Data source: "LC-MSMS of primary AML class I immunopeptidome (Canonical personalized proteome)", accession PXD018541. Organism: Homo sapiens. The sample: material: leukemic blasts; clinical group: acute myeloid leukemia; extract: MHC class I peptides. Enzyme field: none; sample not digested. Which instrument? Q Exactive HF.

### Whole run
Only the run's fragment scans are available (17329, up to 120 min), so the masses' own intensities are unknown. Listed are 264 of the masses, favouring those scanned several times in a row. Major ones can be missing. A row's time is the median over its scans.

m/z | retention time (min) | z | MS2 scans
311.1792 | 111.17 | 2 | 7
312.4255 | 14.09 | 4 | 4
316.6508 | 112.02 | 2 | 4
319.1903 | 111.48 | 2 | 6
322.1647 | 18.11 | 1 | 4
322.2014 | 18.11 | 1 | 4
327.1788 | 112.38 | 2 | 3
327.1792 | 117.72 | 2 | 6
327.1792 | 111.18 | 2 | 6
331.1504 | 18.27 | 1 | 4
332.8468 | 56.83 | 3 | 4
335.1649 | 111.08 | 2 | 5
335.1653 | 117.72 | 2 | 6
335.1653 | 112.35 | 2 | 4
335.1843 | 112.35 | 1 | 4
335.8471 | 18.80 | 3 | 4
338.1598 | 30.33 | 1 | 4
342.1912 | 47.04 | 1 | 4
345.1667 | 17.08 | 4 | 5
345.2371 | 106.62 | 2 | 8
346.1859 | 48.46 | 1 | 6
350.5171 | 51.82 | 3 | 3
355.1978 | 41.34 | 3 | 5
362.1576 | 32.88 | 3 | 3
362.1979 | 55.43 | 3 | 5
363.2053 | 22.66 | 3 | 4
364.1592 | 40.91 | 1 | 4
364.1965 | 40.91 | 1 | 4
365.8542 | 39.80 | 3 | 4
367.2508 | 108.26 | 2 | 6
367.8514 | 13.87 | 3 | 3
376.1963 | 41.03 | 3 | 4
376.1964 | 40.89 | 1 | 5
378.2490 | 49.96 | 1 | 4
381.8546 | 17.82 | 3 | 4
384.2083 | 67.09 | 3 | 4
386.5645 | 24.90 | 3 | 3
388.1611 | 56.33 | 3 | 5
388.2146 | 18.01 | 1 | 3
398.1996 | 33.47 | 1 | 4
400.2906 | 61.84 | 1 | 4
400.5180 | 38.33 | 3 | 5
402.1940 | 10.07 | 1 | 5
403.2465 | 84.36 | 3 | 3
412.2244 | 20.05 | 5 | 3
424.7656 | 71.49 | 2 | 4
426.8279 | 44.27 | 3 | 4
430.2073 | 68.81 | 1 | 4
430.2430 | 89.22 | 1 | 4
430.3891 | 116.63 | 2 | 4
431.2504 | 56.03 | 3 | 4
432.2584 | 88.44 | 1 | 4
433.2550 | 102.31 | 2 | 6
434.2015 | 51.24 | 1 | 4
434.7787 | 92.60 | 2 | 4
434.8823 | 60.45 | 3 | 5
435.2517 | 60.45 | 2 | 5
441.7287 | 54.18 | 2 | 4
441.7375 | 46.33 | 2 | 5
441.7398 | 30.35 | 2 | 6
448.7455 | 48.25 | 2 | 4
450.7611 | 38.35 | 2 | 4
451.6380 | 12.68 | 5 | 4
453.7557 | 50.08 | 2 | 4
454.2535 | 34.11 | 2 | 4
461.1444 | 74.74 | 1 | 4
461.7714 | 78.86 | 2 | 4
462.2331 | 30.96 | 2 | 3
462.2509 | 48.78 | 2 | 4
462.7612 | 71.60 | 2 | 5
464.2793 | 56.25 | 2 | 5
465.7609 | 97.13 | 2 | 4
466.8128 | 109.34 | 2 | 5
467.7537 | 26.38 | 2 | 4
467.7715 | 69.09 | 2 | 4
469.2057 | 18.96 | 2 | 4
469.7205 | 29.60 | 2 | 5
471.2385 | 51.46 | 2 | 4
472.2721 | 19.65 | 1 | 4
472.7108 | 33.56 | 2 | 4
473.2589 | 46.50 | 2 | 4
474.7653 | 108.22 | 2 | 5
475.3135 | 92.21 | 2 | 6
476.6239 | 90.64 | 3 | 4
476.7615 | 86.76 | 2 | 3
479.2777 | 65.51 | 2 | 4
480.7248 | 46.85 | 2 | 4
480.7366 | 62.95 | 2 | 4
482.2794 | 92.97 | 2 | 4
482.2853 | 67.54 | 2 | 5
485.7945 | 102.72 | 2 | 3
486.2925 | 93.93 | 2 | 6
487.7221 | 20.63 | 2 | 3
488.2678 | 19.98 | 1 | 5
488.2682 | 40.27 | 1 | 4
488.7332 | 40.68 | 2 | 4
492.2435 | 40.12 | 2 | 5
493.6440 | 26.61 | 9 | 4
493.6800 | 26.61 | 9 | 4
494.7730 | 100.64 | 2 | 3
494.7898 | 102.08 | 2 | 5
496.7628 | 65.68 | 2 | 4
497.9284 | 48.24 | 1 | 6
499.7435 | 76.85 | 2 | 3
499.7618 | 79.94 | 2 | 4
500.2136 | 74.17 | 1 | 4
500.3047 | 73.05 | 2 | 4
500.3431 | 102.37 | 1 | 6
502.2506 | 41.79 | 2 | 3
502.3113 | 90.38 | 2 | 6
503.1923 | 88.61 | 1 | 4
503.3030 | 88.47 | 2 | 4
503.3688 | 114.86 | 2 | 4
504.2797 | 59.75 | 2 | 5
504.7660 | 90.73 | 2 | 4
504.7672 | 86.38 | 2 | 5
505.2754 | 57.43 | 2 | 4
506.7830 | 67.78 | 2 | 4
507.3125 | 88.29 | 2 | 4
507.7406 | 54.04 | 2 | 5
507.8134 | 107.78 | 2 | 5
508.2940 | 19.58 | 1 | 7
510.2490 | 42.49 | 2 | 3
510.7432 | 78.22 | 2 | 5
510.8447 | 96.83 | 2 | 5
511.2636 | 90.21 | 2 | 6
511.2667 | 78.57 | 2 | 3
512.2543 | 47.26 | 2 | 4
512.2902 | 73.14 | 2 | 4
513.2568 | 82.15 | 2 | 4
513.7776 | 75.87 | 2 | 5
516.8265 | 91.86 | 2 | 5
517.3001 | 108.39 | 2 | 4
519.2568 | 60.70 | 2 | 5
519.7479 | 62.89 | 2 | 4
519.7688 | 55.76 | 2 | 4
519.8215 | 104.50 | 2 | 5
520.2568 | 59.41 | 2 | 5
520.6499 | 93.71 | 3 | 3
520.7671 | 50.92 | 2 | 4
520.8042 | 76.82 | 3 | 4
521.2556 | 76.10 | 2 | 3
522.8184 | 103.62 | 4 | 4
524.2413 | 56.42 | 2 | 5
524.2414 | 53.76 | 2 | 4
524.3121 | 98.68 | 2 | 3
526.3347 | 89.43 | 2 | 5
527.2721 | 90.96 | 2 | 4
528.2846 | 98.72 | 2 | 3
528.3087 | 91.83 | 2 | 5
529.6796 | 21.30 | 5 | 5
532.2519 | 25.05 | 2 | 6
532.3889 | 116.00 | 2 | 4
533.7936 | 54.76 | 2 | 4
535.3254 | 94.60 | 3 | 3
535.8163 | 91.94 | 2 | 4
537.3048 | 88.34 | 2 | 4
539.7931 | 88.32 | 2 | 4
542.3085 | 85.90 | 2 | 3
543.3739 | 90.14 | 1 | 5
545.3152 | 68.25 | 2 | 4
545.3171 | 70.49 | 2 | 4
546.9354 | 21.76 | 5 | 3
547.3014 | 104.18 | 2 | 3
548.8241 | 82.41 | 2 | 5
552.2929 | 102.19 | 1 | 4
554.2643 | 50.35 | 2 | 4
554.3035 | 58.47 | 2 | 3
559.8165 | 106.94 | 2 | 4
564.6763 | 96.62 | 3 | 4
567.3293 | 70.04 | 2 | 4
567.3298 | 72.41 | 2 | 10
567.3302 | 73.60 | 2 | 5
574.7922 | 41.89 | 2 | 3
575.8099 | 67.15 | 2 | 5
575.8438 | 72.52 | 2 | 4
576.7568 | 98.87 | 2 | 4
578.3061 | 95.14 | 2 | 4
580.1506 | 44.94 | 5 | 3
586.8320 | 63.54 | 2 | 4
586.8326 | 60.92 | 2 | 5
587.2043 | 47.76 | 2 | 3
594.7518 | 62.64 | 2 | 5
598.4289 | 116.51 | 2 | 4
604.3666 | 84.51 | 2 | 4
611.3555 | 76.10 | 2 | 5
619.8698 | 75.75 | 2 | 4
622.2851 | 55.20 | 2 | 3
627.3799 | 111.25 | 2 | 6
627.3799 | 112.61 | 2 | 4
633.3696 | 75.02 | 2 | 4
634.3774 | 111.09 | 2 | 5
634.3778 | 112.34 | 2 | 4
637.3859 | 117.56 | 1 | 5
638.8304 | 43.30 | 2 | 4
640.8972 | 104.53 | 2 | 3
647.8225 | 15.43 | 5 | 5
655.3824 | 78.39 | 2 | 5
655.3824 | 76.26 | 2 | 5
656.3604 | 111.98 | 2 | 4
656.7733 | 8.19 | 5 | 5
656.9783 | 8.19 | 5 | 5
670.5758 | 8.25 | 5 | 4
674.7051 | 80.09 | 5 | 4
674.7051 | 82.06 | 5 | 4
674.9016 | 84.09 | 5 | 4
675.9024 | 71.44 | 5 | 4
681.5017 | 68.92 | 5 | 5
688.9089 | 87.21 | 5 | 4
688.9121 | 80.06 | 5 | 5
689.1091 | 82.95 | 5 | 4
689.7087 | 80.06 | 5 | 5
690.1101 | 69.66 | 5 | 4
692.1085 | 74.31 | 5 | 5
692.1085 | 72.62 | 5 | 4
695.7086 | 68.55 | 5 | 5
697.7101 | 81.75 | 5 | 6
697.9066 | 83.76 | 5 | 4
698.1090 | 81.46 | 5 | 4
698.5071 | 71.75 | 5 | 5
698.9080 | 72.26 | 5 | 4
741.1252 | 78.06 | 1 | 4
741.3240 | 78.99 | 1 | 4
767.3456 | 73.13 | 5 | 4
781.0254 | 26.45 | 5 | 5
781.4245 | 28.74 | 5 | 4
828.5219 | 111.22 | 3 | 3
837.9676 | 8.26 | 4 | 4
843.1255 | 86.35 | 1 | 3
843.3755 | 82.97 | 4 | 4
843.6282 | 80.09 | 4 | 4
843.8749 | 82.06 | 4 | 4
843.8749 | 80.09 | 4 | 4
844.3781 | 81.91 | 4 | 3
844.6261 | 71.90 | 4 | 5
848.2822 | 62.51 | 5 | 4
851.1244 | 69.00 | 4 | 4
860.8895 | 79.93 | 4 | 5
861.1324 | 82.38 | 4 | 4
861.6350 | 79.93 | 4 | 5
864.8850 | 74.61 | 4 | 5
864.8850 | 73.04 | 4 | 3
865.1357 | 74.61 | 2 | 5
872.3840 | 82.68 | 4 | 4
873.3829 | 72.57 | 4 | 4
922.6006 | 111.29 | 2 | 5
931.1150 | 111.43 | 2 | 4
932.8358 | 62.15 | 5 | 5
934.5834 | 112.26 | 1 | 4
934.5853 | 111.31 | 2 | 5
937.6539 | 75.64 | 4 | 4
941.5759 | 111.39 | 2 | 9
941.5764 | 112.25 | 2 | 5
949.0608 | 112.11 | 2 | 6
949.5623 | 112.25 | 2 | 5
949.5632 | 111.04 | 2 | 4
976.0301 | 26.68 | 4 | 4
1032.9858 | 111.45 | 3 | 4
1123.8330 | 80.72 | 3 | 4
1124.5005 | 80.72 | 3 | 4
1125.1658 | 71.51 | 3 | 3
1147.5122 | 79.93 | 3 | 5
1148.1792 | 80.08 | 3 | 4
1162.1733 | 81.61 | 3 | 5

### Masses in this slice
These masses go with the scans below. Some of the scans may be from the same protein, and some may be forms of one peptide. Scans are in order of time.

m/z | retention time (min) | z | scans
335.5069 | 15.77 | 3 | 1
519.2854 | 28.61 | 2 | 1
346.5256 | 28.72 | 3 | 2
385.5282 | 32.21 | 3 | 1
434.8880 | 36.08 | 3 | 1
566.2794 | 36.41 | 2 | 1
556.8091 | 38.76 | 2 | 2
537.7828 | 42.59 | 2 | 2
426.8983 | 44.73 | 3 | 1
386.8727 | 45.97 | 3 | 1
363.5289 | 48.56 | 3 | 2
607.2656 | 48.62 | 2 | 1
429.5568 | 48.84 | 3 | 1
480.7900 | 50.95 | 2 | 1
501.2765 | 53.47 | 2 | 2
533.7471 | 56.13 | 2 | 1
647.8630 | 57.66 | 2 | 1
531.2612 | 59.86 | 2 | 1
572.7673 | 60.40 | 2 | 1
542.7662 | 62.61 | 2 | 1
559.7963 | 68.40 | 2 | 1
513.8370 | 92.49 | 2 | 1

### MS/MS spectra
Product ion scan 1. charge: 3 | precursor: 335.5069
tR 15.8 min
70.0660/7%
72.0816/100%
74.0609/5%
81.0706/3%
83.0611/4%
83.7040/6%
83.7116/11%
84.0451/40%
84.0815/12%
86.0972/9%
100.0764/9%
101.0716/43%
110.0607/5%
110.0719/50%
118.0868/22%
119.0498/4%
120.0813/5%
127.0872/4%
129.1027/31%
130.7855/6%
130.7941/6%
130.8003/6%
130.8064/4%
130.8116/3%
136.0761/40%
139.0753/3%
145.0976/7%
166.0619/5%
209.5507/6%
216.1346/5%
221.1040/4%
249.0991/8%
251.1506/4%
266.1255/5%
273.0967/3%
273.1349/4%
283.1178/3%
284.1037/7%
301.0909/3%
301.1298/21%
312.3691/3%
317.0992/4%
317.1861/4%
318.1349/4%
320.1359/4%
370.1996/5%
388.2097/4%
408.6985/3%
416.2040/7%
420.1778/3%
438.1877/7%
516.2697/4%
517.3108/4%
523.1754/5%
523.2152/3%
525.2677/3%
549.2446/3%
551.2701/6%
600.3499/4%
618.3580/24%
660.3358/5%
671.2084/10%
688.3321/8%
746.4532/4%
Plausible peptides:
1) YHHLHQAV, 0.99
Source protein: E3 ubiquitin-protein ligase RNF213 (RNF213, Q63HN8)
Fragment ions:
V immonium 72.0816
Q-NH3 immonium 84.0451
L/I immonium 86.0972
y1-H2O 100.0764
Q immonium 101.0716
H immonium 110.0719
y1 118.0868
Y immonium 136.0761
int. HL 251.1506
int. HQ 266.1255
a2 273.1349
b2-H2O 283.1178
b2 301.1298
y3 317.1861
int. HHL 388.2097
b6++ 408.6985
b3-H2O 420.1778
b3 438.1877
int. HLHQ 516.2697
int. HHLH 525.2677
b4 551.2701
a5 660.3358
b5 688.3321

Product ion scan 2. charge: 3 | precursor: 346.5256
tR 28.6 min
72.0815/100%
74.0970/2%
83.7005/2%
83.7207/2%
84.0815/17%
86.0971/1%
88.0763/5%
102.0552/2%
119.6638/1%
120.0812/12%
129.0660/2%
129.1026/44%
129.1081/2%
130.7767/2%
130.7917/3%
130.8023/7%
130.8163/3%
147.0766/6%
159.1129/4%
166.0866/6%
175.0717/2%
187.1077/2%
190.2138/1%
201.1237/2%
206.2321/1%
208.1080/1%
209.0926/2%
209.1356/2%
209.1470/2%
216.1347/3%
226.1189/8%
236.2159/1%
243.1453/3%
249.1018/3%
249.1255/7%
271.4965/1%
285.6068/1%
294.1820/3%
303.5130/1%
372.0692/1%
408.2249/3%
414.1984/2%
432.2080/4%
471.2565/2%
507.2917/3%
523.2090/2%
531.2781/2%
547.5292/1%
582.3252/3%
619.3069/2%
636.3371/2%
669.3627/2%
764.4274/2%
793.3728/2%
Plausible peptides:
1) VSSKEVNKF, 0.99
Source protein: Signal recognition particle 14 kDa protein (SRP14, P37108)
Fragment ions:
V immonium 72.0815
K-NH3 immonium 84.0815
E immonium 102.0552
F immonium 120.0812
int. SS-CO 147.0766
a2 159.1129
y1 166.0866
int. SS 175.0717
b2 187.1077
int. SK 216.1347
int. NK 243.1453
y2 294.1820
y3 408.2249
int. SSKE 432.2080
int. KEVN 471.2565
y4 507.2917
b5 531.2781
y5-NH3 619.3069
y5 636.3371
y6 764.4274

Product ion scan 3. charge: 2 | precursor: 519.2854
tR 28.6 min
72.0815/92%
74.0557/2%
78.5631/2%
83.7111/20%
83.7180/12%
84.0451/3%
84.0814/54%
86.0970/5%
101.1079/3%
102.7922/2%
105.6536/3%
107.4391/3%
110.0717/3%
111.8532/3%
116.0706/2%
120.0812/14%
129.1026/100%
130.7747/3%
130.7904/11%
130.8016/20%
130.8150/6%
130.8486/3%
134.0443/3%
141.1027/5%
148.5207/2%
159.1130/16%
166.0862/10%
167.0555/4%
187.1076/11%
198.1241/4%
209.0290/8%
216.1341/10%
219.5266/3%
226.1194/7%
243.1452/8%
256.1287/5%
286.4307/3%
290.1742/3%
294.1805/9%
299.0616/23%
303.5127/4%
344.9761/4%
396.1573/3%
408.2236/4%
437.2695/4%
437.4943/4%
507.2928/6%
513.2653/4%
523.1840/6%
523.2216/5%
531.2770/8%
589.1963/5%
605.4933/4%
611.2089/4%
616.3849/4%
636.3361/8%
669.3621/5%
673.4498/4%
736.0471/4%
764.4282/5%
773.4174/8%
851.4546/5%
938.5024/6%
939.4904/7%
Same neutral mass as scan 2, at another charge and at about the same time. Shared peaks include scan 2's b2, b5, y1, y2, y3, y4, y5 and y6.
Plausible peptides:
1) VSSKEVNKF, 0.99
Source protein: Signal recognition particle 14 kDa protein (SRP14, P37108)
Fragment ions:
V immonium 72.0815
E-H2O immonium 84.0451
K-NH3 immonium 84.0814
K immonium 101.1079
F immonium 120.0812
a2 159.1130
y1 166.0862
b2 187.1076
b3-H2O 256.1287
y2 294.1805
y3 408.2236
y4 507.2928
b5-H2O 513.2653
b5 531.2770
y5 636.3361
y6 764.4282
y7 851.4546
y8 938.5024

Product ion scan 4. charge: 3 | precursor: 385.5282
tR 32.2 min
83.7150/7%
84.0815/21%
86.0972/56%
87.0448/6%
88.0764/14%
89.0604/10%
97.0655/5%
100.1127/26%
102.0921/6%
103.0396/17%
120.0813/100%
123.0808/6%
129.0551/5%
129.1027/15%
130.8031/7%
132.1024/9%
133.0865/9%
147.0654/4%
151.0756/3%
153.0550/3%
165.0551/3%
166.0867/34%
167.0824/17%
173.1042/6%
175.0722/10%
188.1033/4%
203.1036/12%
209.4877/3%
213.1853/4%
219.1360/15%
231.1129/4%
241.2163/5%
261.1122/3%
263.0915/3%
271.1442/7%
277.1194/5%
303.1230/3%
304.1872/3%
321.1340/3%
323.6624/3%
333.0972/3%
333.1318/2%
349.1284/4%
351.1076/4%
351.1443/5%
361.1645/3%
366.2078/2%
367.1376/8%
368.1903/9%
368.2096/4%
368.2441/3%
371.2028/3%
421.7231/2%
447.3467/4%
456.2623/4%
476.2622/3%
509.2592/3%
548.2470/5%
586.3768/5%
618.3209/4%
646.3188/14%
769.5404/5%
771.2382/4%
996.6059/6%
Plausible peptides:
1) NTHRHLTEF, 0.75
Source protein: Aspartate--tRNA ligase, cytoplasmic (DARS1, P14868), if the peptide is right
Fragment ions:
L/I immonium 86.0972
F immonium 120.0813
y1 166.0867
a2 188.1033
y2-H2O 277.1194
b5++ 323.6624
b6-H2O++ 371.2028
b7-H2O++ 421.7231
b4 509.2592
a5 618.3209
b5 646.3188

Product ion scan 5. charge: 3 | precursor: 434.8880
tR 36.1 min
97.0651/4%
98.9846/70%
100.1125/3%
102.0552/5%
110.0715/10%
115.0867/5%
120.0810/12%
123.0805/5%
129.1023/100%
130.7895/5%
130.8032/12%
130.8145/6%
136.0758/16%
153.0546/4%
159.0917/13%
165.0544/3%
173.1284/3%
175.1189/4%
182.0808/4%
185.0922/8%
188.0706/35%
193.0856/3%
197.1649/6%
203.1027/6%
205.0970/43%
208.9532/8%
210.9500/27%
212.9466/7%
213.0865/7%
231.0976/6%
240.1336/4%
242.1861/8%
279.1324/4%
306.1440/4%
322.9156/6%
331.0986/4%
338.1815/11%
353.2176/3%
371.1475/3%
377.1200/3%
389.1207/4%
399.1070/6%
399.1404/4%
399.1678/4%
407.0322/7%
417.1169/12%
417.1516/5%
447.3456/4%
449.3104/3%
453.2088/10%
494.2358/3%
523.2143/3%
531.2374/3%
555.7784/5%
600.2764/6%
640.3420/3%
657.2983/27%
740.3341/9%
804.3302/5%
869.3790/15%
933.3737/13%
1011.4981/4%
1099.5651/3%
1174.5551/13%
Plausible peptides:
1) KLKEM(ox)GFDRY, 0.99
Source protein: Dynein light chain Tctex-type protein 2B (DYNLT2B, Q8WW35)
Fragment ions:
E immonium 102.0552
F immonium 120.0810
Y immonium 136.0758
y1 182.0808
b2 242.1861
y2 338.1815
y3 453.2088
y8++ 531.2374
y4 600.2764
y5 657.2983
y6-CH4SO 740.3341
y6 804.3302
y7-CH4SO 869.3790
y7 933.3737
y9 1174.5551

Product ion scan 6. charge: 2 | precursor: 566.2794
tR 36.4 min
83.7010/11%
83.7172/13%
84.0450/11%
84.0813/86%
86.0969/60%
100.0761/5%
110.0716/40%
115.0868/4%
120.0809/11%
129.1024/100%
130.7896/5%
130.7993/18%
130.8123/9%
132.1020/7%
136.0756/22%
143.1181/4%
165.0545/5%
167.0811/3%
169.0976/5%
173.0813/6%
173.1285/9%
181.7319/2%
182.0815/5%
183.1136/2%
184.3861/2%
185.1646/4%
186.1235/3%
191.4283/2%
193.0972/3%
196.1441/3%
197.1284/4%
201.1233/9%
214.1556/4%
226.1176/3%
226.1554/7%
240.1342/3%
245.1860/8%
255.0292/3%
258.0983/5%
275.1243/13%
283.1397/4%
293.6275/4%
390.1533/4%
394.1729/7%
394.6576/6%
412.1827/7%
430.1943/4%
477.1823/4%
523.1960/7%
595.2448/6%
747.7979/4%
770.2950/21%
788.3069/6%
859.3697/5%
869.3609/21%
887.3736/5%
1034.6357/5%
Plausible peptides:
1) HHDSHSSVIL, 0.99
Source protein: Cyclin-T1 (CCNT1, O60563)
Fragment ions:
L/I immonium 86.0969
H immonium 110.0716
y1 132.1020
y2 245.1860
b2 275.1243
b3 390.1533
b7++ 394.6576
b4 477.1823
b7-H2O 770.2950
b7 788.3069
b8-H2O 869.3609
b8 887.3736

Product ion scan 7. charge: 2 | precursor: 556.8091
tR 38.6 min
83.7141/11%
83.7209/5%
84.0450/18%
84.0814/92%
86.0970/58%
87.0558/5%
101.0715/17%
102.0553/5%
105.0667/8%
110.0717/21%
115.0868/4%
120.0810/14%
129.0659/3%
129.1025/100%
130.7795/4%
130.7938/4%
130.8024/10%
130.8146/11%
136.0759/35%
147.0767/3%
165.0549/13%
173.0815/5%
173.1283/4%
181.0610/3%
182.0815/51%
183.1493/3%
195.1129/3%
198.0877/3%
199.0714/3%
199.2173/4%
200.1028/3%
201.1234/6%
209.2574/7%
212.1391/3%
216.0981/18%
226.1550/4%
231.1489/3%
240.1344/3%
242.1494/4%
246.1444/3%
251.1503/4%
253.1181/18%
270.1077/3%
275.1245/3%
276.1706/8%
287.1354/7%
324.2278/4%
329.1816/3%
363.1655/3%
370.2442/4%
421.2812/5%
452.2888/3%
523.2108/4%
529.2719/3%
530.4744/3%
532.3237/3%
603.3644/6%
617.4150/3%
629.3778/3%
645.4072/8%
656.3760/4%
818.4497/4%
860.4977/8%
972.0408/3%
Plausible peptides:
1) KFKQISQAY, 0.99
Source protein: DnaJ homolog subfamily A member 1 (DNAJA1, P31689)
Fragment ions:
Q-NH3 immonium 84.0450
K-NH3 immonium 84.0814
L/I immonium 86.0970
Q immonium 101.0715
F immonium 120.0810
Y immonium 136.0759
y1 182.0815
y2 253.1181
b2 276.1706
int. SQA 287.1354
int. QIS 329.1816
y3-H2O 363.1655
int. KQI 370.2442
b4 532.3237
a5 617.4150
b5 645.4072
b7 860.4977

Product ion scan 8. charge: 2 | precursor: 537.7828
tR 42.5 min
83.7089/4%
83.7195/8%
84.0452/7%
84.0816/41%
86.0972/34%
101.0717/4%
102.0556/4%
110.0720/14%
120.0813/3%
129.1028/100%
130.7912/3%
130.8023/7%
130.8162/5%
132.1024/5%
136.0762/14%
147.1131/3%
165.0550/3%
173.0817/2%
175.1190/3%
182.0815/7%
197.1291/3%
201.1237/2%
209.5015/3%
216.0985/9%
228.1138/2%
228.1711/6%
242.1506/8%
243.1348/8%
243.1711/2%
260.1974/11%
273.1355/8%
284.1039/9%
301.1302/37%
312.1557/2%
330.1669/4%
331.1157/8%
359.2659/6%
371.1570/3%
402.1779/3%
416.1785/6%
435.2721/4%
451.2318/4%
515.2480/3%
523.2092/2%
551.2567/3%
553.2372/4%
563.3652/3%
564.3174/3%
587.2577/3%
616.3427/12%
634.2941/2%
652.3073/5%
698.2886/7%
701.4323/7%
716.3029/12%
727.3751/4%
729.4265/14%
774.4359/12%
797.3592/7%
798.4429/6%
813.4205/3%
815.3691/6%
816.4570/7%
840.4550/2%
Plausible peptides:
1) YHTNAEVKL, 0.99
Source protein: SH2 domain-containing protein 3C (SH2D3C, Q8N5H7)
Fragment ions:
E-H2O immonium 84.0452
K-NH3 immonium 84.0816
L/I immonium 86.0972
E immonium 102.0556
H immonium 110.0720
y1 132.1024
Y immonium 136.0762
y2-NH3 243.1711
y2 260.1974
a2 273.1355
b2 301.1302
y3 359.2659
b3 402.1779
int. TNAE 416.1785
b5 587.2577
b6-H2O 698.2886
b6 716.3029
y7 774.4359
b7-H2O 797.3592
b7 815.3691

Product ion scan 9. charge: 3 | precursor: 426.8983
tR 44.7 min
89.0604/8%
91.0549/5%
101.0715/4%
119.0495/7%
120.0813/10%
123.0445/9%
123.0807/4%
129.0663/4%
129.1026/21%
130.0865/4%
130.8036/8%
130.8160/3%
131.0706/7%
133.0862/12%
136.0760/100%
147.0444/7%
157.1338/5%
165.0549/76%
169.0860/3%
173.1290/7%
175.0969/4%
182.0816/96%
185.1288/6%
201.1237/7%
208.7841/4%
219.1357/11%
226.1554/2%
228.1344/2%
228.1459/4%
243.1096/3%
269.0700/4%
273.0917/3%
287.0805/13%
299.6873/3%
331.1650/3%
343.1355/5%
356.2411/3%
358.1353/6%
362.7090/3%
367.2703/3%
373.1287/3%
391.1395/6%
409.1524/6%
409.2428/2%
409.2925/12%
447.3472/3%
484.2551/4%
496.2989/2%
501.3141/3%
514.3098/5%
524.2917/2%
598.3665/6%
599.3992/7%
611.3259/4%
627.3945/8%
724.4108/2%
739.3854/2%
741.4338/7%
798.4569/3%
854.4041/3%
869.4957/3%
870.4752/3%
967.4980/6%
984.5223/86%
Plausible peptides:
1) RAKASLNGADIY, 0.99
Source protein: Heterogeneous nuclear ribonucleoprotein L (HNRNPL, P14866)
Fragment ions:
int. GA-CO 101.0715
int. GA 129.0663
Y immonium 136.0760
int. SL-CO 173.1290
y1 182.0816
int. SL 201.1237
int. LN 228.1344
b2 228.1459
int. NGA 243.1096
b3 356.2411
int. NGAD 358.1353
b7-NH3++ 362.7090
b10-NH3++ 484.2551
b5-H2O 496.2989
b5 514.3098
a6 599.3992
b6 627.3945
b7-NH3 724.4108
b7 741.4338
b8 798.4569
b9 869.4957
b10-NH3 967.4980
b10 984.5223

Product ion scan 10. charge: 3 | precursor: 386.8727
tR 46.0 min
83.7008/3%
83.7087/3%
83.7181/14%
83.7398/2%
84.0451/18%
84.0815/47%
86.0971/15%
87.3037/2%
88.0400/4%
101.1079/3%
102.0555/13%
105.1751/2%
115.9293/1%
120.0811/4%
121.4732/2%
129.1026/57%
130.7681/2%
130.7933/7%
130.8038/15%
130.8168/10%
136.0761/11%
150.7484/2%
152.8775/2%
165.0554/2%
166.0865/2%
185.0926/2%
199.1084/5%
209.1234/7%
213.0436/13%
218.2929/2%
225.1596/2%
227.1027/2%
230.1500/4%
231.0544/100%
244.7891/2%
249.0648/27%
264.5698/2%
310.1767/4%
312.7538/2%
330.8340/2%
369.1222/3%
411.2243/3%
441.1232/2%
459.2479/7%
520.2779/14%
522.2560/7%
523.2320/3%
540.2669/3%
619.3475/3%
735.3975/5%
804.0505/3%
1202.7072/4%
Plausible peptides:
1) KLYDVETKY, 0.90
Source protein: SCY1-like protein 2 (SCYL2, Q6P3W7)
Fragment ions:
E-H2O immonium 84.0451
K-NH3 immonium 84.0815
L/I immonium 86.0971
D immonium 88.0400
a1 101.1079
E immonium 102.0555
Y immonium 136.0761
b2-NH3 225.1596
y2 310.1767
y3 411.2243
b4 520.2779
y4-H2O 522.2560
y4 540.2669
b5 619.3475

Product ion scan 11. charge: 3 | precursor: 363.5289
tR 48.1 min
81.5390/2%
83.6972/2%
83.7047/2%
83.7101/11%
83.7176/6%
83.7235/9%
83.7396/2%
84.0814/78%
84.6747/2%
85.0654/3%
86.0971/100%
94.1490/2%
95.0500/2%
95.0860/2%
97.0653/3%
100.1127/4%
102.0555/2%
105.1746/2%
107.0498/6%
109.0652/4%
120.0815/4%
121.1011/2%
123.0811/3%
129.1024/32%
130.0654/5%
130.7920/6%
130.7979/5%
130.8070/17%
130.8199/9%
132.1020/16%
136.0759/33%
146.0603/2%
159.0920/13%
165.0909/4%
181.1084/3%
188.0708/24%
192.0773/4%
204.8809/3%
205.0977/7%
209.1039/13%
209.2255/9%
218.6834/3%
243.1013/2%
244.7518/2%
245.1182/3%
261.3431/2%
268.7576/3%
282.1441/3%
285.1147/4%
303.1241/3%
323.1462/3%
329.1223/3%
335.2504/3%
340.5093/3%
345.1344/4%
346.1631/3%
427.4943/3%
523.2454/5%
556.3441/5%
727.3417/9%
Plausible peptides: no confident match

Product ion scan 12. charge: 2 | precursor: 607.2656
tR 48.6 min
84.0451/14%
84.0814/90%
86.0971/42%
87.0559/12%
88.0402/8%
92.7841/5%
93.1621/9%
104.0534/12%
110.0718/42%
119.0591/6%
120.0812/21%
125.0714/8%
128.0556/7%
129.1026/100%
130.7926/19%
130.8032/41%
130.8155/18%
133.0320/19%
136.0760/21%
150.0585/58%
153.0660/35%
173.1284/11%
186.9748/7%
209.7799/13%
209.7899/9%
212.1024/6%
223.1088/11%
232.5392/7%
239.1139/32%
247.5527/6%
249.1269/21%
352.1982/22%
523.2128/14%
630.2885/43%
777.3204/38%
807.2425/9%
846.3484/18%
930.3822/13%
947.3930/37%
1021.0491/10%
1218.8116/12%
Plausible peptides:
1) THIYDM(ox)STVM, 0.99
Source protein: Splicing factor 3B subunit 2 (SF3B2, Q13435)
Fragment ions:
L/I immonium 86.0971
D immonium 88.0402
M immonium 104.0534
H immonium 110.0718
Y immonium 136.0760
y1 150.0585
b2 239.1139
y2 249.1269
b3 352.1982
b5 630.2885
b6 777.3204
b7-H2O 846.3484
b8-H2O 947.3930

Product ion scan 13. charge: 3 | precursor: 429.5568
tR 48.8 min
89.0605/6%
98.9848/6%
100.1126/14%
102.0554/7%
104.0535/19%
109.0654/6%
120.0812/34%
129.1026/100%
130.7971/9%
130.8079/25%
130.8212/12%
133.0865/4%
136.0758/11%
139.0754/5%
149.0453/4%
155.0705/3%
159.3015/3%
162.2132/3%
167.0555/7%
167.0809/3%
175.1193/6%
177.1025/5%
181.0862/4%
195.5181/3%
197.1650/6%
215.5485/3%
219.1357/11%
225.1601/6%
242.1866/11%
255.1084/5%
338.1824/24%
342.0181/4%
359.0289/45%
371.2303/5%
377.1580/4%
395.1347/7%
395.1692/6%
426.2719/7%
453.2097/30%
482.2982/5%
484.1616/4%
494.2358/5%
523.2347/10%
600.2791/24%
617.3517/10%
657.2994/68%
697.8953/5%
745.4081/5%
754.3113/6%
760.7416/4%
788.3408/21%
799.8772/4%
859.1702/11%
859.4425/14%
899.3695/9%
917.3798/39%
Compared with scan 5, the neutral mass is about 15.99 Da lighter. Recurring here: that scan's b2, y2, y3, y4 and y5. Moved by the same mass: scan 5's y6 to 788.3408, y7 to 917.3798.
Plausible peptides:
1) KLKEMGFDRY, 0.99
Source protein: Dynein light chain Tctex-type protein 2B (DYNLT2B, Q8WW35)
Fragment ions:
E immonium 102.0554
M immonium 104.0535
F immonium 120.0812
Y immonium 136.0758
b2-NH3 225.1601
b2 242.1866
y2 338.1824
int. LKE 371.2303
y3 453.2097
b4-NH3 482.2982
y4 600.2791
y5 657.2994
y6 788.3408
y7-H2O 899.3695
y7 917.3798

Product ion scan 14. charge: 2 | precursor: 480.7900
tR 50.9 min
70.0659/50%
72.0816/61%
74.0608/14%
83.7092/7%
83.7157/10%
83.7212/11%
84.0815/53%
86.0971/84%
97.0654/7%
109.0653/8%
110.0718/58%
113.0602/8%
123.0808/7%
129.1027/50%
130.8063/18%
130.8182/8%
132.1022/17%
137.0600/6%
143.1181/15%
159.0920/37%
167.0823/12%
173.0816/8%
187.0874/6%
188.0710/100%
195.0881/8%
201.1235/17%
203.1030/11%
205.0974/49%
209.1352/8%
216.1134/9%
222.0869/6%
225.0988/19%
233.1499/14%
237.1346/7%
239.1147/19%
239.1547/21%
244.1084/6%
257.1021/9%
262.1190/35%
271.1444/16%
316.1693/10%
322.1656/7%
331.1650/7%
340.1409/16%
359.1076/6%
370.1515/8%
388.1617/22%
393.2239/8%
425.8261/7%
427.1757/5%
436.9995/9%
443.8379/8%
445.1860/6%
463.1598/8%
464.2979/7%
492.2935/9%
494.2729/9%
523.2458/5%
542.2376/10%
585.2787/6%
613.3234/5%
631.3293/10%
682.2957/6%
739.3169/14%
Plausible peptides: none found

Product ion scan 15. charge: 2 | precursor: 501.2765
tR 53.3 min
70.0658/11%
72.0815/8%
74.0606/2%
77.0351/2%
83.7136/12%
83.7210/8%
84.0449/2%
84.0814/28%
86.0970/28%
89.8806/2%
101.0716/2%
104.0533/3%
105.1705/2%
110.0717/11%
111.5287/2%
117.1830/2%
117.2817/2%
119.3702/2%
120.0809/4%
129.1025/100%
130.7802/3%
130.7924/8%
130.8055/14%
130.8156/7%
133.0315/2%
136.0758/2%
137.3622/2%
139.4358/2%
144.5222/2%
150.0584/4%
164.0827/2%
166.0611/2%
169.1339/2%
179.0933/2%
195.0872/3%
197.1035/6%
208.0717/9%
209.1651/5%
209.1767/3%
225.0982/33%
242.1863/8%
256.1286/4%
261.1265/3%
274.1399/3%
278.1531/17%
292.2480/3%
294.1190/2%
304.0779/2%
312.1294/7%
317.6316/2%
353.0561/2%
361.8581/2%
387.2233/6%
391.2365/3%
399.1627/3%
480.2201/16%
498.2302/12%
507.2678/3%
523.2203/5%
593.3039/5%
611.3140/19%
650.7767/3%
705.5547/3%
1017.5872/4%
Plausible peptides:
1) SHSSVILKM, 0.99
Source protein: Cyclin-T1 (CCNT1, O60563)
Fragment ions:
V immonium 72.0815
K-NH3 immonium 84.0814
L/I immonium 86.0970
M immonium 104.0533
H immonium 110.0717
y1 150.0584
a2 197.1035
b2 225.0982
int. SSV-H2O 256.1286
y2-NH3 261.1265
int. SSV 274.1399
y2 278.1531
b3-H2O 294.1190
b3 312.1294
int. SSVI 387.2233
y3 391.2365
b4 399.1627
b5-H2O 480.2201
b5 498.2302
b6-H2O 593.3039
b6 611.3140

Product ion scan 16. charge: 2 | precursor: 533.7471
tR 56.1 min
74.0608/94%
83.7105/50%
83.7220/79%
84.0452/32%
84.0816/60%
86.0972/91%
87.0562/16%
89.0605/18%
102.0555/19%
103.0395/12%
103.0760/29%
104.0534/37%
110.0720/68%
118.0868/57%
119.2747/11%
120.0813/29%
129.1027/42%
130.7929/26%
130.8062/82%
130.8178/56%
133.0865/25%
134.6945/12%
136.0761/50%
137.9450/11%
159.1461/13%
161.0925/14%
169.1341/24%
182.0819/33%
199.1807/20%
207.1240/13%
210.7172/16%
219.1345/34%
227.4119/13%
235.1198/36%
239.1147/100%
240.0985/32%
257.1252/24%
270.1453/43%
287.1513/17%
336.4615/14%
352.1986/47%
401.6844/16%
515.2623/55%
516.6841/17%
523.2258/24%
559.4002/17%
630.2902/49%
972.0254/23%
Against scan 12, this peptide measures about 147.04 Da lighter. Recurring here: scan 12's b2, b3 and b5.
Plausible peptides:
1) THIYDMSTV, 0.99
Source protein: Splicing factor 3B subunit 2 (SF3B2, Q13435)
Fragment ions:
a1 74.0608
L/I immonium 86.0972
M immonium 104.0534
H immonium 110.0720
y1 118.0868
Y immonium 136.0761
y2 219.1345
b2 239.1147
b3 352.1986
b4 515.2623
int. IYDM 523.2258
b5 630.2902

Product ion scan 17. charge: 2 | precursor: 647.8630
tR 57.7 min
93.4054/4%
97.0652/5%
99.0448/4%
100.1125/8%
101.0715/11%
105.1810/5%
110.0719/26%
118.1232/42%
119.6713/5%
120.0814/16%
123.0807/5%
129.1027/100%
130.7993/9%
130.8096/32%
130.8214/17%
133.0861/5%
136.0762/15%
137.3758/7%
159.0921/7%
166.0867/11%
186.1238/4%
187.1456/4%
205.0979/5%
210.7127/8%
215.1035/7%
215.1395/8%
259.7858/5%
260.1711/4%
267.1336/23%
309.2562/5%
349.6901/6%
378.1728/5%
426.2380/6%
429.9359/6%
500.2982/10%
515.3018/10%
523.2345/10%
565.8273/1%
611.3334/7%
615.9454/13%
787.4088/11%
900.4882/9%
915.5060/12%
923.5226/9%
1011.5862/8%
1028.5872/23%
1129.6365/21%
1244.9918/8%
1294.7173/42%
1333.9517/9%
Plausible peptides:
1) KGWKEGTKITF, 0.99
Source protein: DnaJ homolog subfamily B member 1 (DNAJB1, P25685) (or a close relative)
Fragment ions:
F immonium 120.0814
W immonium 159.0921
y1 166.0867
b2 186.1238
y2 267.1336
b4 500.2982
b5-H2O 611.3334
b7 787.4088
b8 915.5060
y8 923.5226
b9 1028.5872
b10 1129.6365
parent 1294.7173

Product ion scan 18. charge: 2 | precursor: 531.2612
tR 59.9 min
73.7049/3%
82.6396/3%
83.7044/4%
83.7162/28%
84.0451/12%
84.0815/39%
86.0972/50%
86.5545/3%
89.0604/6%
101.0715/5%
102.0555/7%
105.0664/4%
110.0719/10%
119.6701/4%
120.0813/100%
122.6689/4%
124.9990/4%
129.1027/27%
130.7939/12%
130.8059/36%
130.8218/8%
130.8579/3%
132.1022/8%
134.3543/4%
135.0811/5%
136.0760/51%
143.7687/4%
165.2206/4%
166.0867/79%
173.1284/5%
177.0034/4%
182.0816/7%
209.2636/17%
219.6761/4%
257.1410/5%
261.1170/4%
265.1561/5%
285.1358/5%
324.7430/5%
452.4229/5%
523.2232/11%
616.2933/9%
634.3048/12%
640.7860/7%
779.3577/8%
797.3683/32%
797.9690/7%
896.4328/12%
Plausible peptides:
1) KSTTESYVF, 0.90
Source protein: NEDD4-binding protein 2-like 2 (N4BP2L2, Q92802)
Fragment ions:
E-H2O immonium 84.0451
K-NH3 immonium 84.0815
E immonium 102.0555
F immonium 120.0813
Y immonium 136.0760
y1 166.0867
y2 265.1561
b6-H2O 616.2933
b6 634.3048
b7-H2O 779.3577
b7 797.3683
b8 896.4328

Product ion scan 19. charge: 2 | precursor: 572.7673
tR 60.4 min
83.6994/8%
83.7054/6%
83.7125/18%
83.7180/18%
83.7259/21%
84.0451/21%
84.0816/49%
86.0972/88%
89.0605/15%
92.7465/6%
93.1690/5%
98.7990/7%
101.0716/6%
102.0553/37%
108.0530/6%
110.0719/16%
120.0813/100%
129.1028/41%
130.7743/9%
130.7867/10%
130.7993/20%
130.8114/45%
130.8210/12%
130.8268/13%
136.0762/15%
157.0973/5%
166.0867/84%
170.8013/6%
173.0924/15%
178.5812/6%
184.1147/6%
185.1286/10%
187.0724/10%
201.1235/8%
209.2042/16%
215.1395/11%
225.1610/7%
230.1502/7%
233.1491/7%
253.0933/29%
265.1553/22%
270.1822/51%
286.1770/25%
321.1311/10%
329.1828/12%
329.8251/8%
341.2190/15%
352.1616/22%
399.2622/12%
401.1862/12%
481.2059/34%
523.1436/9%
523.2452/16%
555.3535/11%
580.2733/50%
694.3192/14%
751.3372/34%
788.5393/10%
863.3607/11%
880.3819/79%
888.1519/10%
Plausible peptides:
1) DHVEVNGEVF, 0.99
Source protein: Inositol hexakisphosphate and diphosphoinositol-pentakisphosphate kinase 2 (PPIP5K2, O43314)
Fragment ions:
E-H2O immonium 84.0451
E immonium 102.0553
H immonium 110.0719
F immonium 120.0813
y1 166.0867
b2 253.0933
y2 265.1553
b3 352.1616
b4 481.2059
b5 580.2733
b6 694.3192
b7 751.3372
b8-NH3 863.3607
b8 880.3819

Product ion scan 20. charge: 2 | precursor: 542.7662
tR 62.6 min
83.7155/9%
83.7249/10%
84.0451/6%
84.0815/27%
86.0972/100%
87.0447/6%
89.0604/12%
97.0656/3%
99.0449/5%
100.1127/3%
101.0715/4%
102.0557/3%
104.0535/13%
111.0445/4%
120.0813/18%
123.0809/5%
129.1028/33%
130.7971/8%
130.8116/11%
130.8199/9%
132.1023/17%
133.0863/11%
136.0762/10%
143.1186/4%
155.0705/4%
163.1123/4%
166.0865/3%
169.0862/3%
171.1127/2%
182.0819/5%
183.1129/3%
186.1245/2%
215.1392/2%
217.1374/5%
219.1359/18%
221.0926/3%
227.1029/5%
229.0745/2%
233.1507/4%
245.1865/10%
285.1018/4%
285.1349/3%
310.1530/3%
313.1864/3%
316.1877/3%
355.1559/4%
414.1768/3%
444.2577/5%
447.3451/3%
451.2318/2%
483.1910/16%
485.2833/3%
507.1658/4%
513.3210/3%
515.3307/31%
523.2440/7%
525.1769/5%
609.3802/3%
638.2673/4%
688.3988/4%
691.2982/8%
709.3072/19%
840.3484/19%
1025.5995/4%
Plausible peptides:
1) FHEHSAMLL, 0.99
Source protein: E3 ubiquitin-protein ligase RNF213 (RNF213, Q63HN8)
Fragment ions:
E-H2O immonium 84.0451
L/I immonium 86.0972
E immonium 102.0557
M immonium 104.0535
F immonium 120.0813
y1 132.1023
y2 245.1865
b2 285.1349
b6++ 355.1559
b3 414.1768
b5 638.2673
b6-H2O 691.2982
b6 709.3072
b7 840.3484

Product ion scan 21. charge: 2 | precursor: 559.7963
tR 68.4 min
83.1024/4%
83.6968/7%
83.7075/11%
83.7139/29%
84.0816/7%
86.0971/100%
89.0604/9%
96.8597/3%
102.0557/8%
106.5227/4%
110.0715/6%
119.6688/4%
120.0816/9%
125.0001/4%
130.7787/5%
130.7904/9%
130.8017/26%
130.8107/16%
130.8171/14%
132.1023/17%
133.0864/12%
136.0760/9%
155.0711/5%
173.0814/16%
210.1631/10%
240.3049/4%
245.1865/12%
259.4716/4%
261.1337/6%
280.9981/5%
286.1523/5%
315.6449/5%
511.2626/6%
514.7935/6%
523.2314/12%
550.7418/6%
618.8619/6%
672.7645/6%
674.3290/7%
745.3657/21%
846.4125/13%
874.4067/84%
Plausible peptides:
1) ERPQYAEIL, 0.99
Source protein: Mortality factor 4-like protein 1 (MORF4L1, Q9UBU8) (or a close relative)
Fragment ions:
L/I immonium 86.0971
a1 102.0557
y1 132.1023
Y immonium 136.0760
y2 245.1865
b2 286.1523
b4 511.2626
b5 674.3290
b6 745.3657
a7 846.4125
b7 874.4067

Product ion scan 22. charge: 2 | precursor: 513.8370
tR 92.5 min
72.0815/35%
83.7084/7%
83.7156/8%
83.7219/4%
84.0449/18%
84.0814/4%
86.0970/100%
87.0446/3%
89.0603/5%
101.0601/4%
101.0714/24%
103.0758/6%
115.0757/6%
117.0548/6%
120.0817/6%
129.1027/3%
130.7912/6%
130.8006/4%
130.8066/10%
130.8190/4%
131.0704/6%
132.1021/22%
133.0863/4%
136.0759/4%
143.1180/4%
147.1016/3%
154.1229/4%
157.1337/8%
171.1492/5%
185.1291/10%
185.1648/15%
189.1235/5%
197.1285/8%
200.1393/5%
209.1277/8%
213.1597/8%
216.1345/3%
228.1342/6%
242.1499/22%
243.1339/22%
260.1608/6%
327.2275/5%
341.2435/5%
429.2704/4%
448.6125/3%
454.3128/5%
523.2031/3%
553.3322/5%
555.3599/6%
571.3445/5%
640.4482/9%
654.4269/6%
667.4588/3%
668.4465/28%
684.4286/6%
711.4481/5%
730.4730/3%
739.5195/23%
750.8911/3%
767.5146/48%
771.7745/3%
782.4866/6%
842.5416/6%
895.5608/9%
Plausible peptides:
1) IALRTLVQL, 0.99
Source protein: Endoplasmic reticulum metallopeptidase 1 (ERMP1, Q7Z2K6)
Fragment ions:
V immonium 72.0815
Q-NH3 immonium 84.0449
L/I immonium 86.0970
Q immonium 101.0714
y1 132.1021
a2 157.1337
b2 185.1291
int. LV-CO 185.1648
int. VQ-CO 200.1393
int. LV 213.1597
int. VQ 228.1342
y2-H2O 242.1499
y2-NH3 243.1339
y2 260.1608
b4 454.3128
b5 555.3599
a6 640.4482
b6 668.4465
y6-H2O 711.4481
a7 739.5195
b7 767.5146
y7 842.5416
b8 895.5608

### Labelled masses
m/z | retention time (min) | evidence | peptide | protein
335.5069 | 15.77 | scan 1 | YHHLHQAV | RNF213
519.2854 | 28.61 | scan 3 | VSSKEVNKF | SRP14
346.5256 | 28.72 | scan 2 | VSSKEVNKF | SRP14
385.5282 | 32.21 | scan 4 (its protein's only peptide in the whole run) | NTHRHLTEF (uncertain) | DARS1, if the peptide is right (rests on one peptide)
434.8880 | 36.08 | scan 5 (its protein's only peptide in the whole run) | KLKEM(ox)GFDRY | DYNLT2B (rests on one peptide)
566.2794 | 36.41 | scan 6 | HHDSHSSVIL | CCNT1
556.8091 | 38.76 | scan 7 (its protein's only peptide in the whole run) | KFKQISQAY | DNAJA1 (rests on one peptide)
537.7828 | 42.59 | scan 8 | YHTNAEVKL | SH2D3C
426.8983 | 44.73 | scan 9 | RAKASLNGADIY | HNRNPL
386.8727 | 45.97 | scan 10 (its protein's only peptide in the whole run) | KLYDVETKY | SCYL2 (rests on one peptide)
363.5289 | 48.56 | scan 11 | no label | -
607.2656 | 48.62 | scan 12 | THIYDM(ox)STVM | SF3B2
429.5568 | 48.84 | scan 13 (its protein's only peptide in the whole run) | KLKEMGFDRY | DYNLT2B (rests on one peptide)
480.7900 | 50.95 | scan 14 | no label | -
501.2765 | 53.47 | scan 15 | SHSSVILKM | CCNT1
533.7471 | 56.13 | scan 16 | THIYDMSTV | SF3B2
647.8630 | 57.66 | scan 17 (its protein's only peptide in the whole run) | KGWKEGTKITF | DNAJB1 (or a close relative) (rests on one peptide)
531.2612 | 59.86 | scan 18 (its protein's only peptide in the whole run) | KSTTESYVF | N4BP2L2 (rests on one peptide)
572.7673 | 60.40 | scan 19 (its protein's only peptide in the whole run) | DHVEVNGEVF | PPIP5K2 (rests on one peptide)
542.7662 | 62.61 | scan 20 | FHEHSAMLL | RNF213
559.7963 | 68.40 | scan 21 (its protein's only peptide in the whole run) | ERPQYAEIL | MORF4L1 (or a close relative) (rests on one peptide)
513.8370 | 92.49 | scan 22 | IALRTLVQL | ERMP1

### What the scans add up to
- Scans 1 and 20: 2 peptides of E3 ubiquitin-protein ligase RNF213 (RNF213, Q63HN8). These scans cover residues 1346-1353 and 2651-2659 of its 5207 residues.
- Scans 6 and 15: 2 peptides of Cyclin-T1 (CCNT1, O60563). These scans cover residues 428-439 of its 726 residues.
- Scans 12 and 16: 2 peptides of Splicing factor 3B subunit 2 (SF3B2, Q13435). These scans cover residues 803-812 of its 895 residues.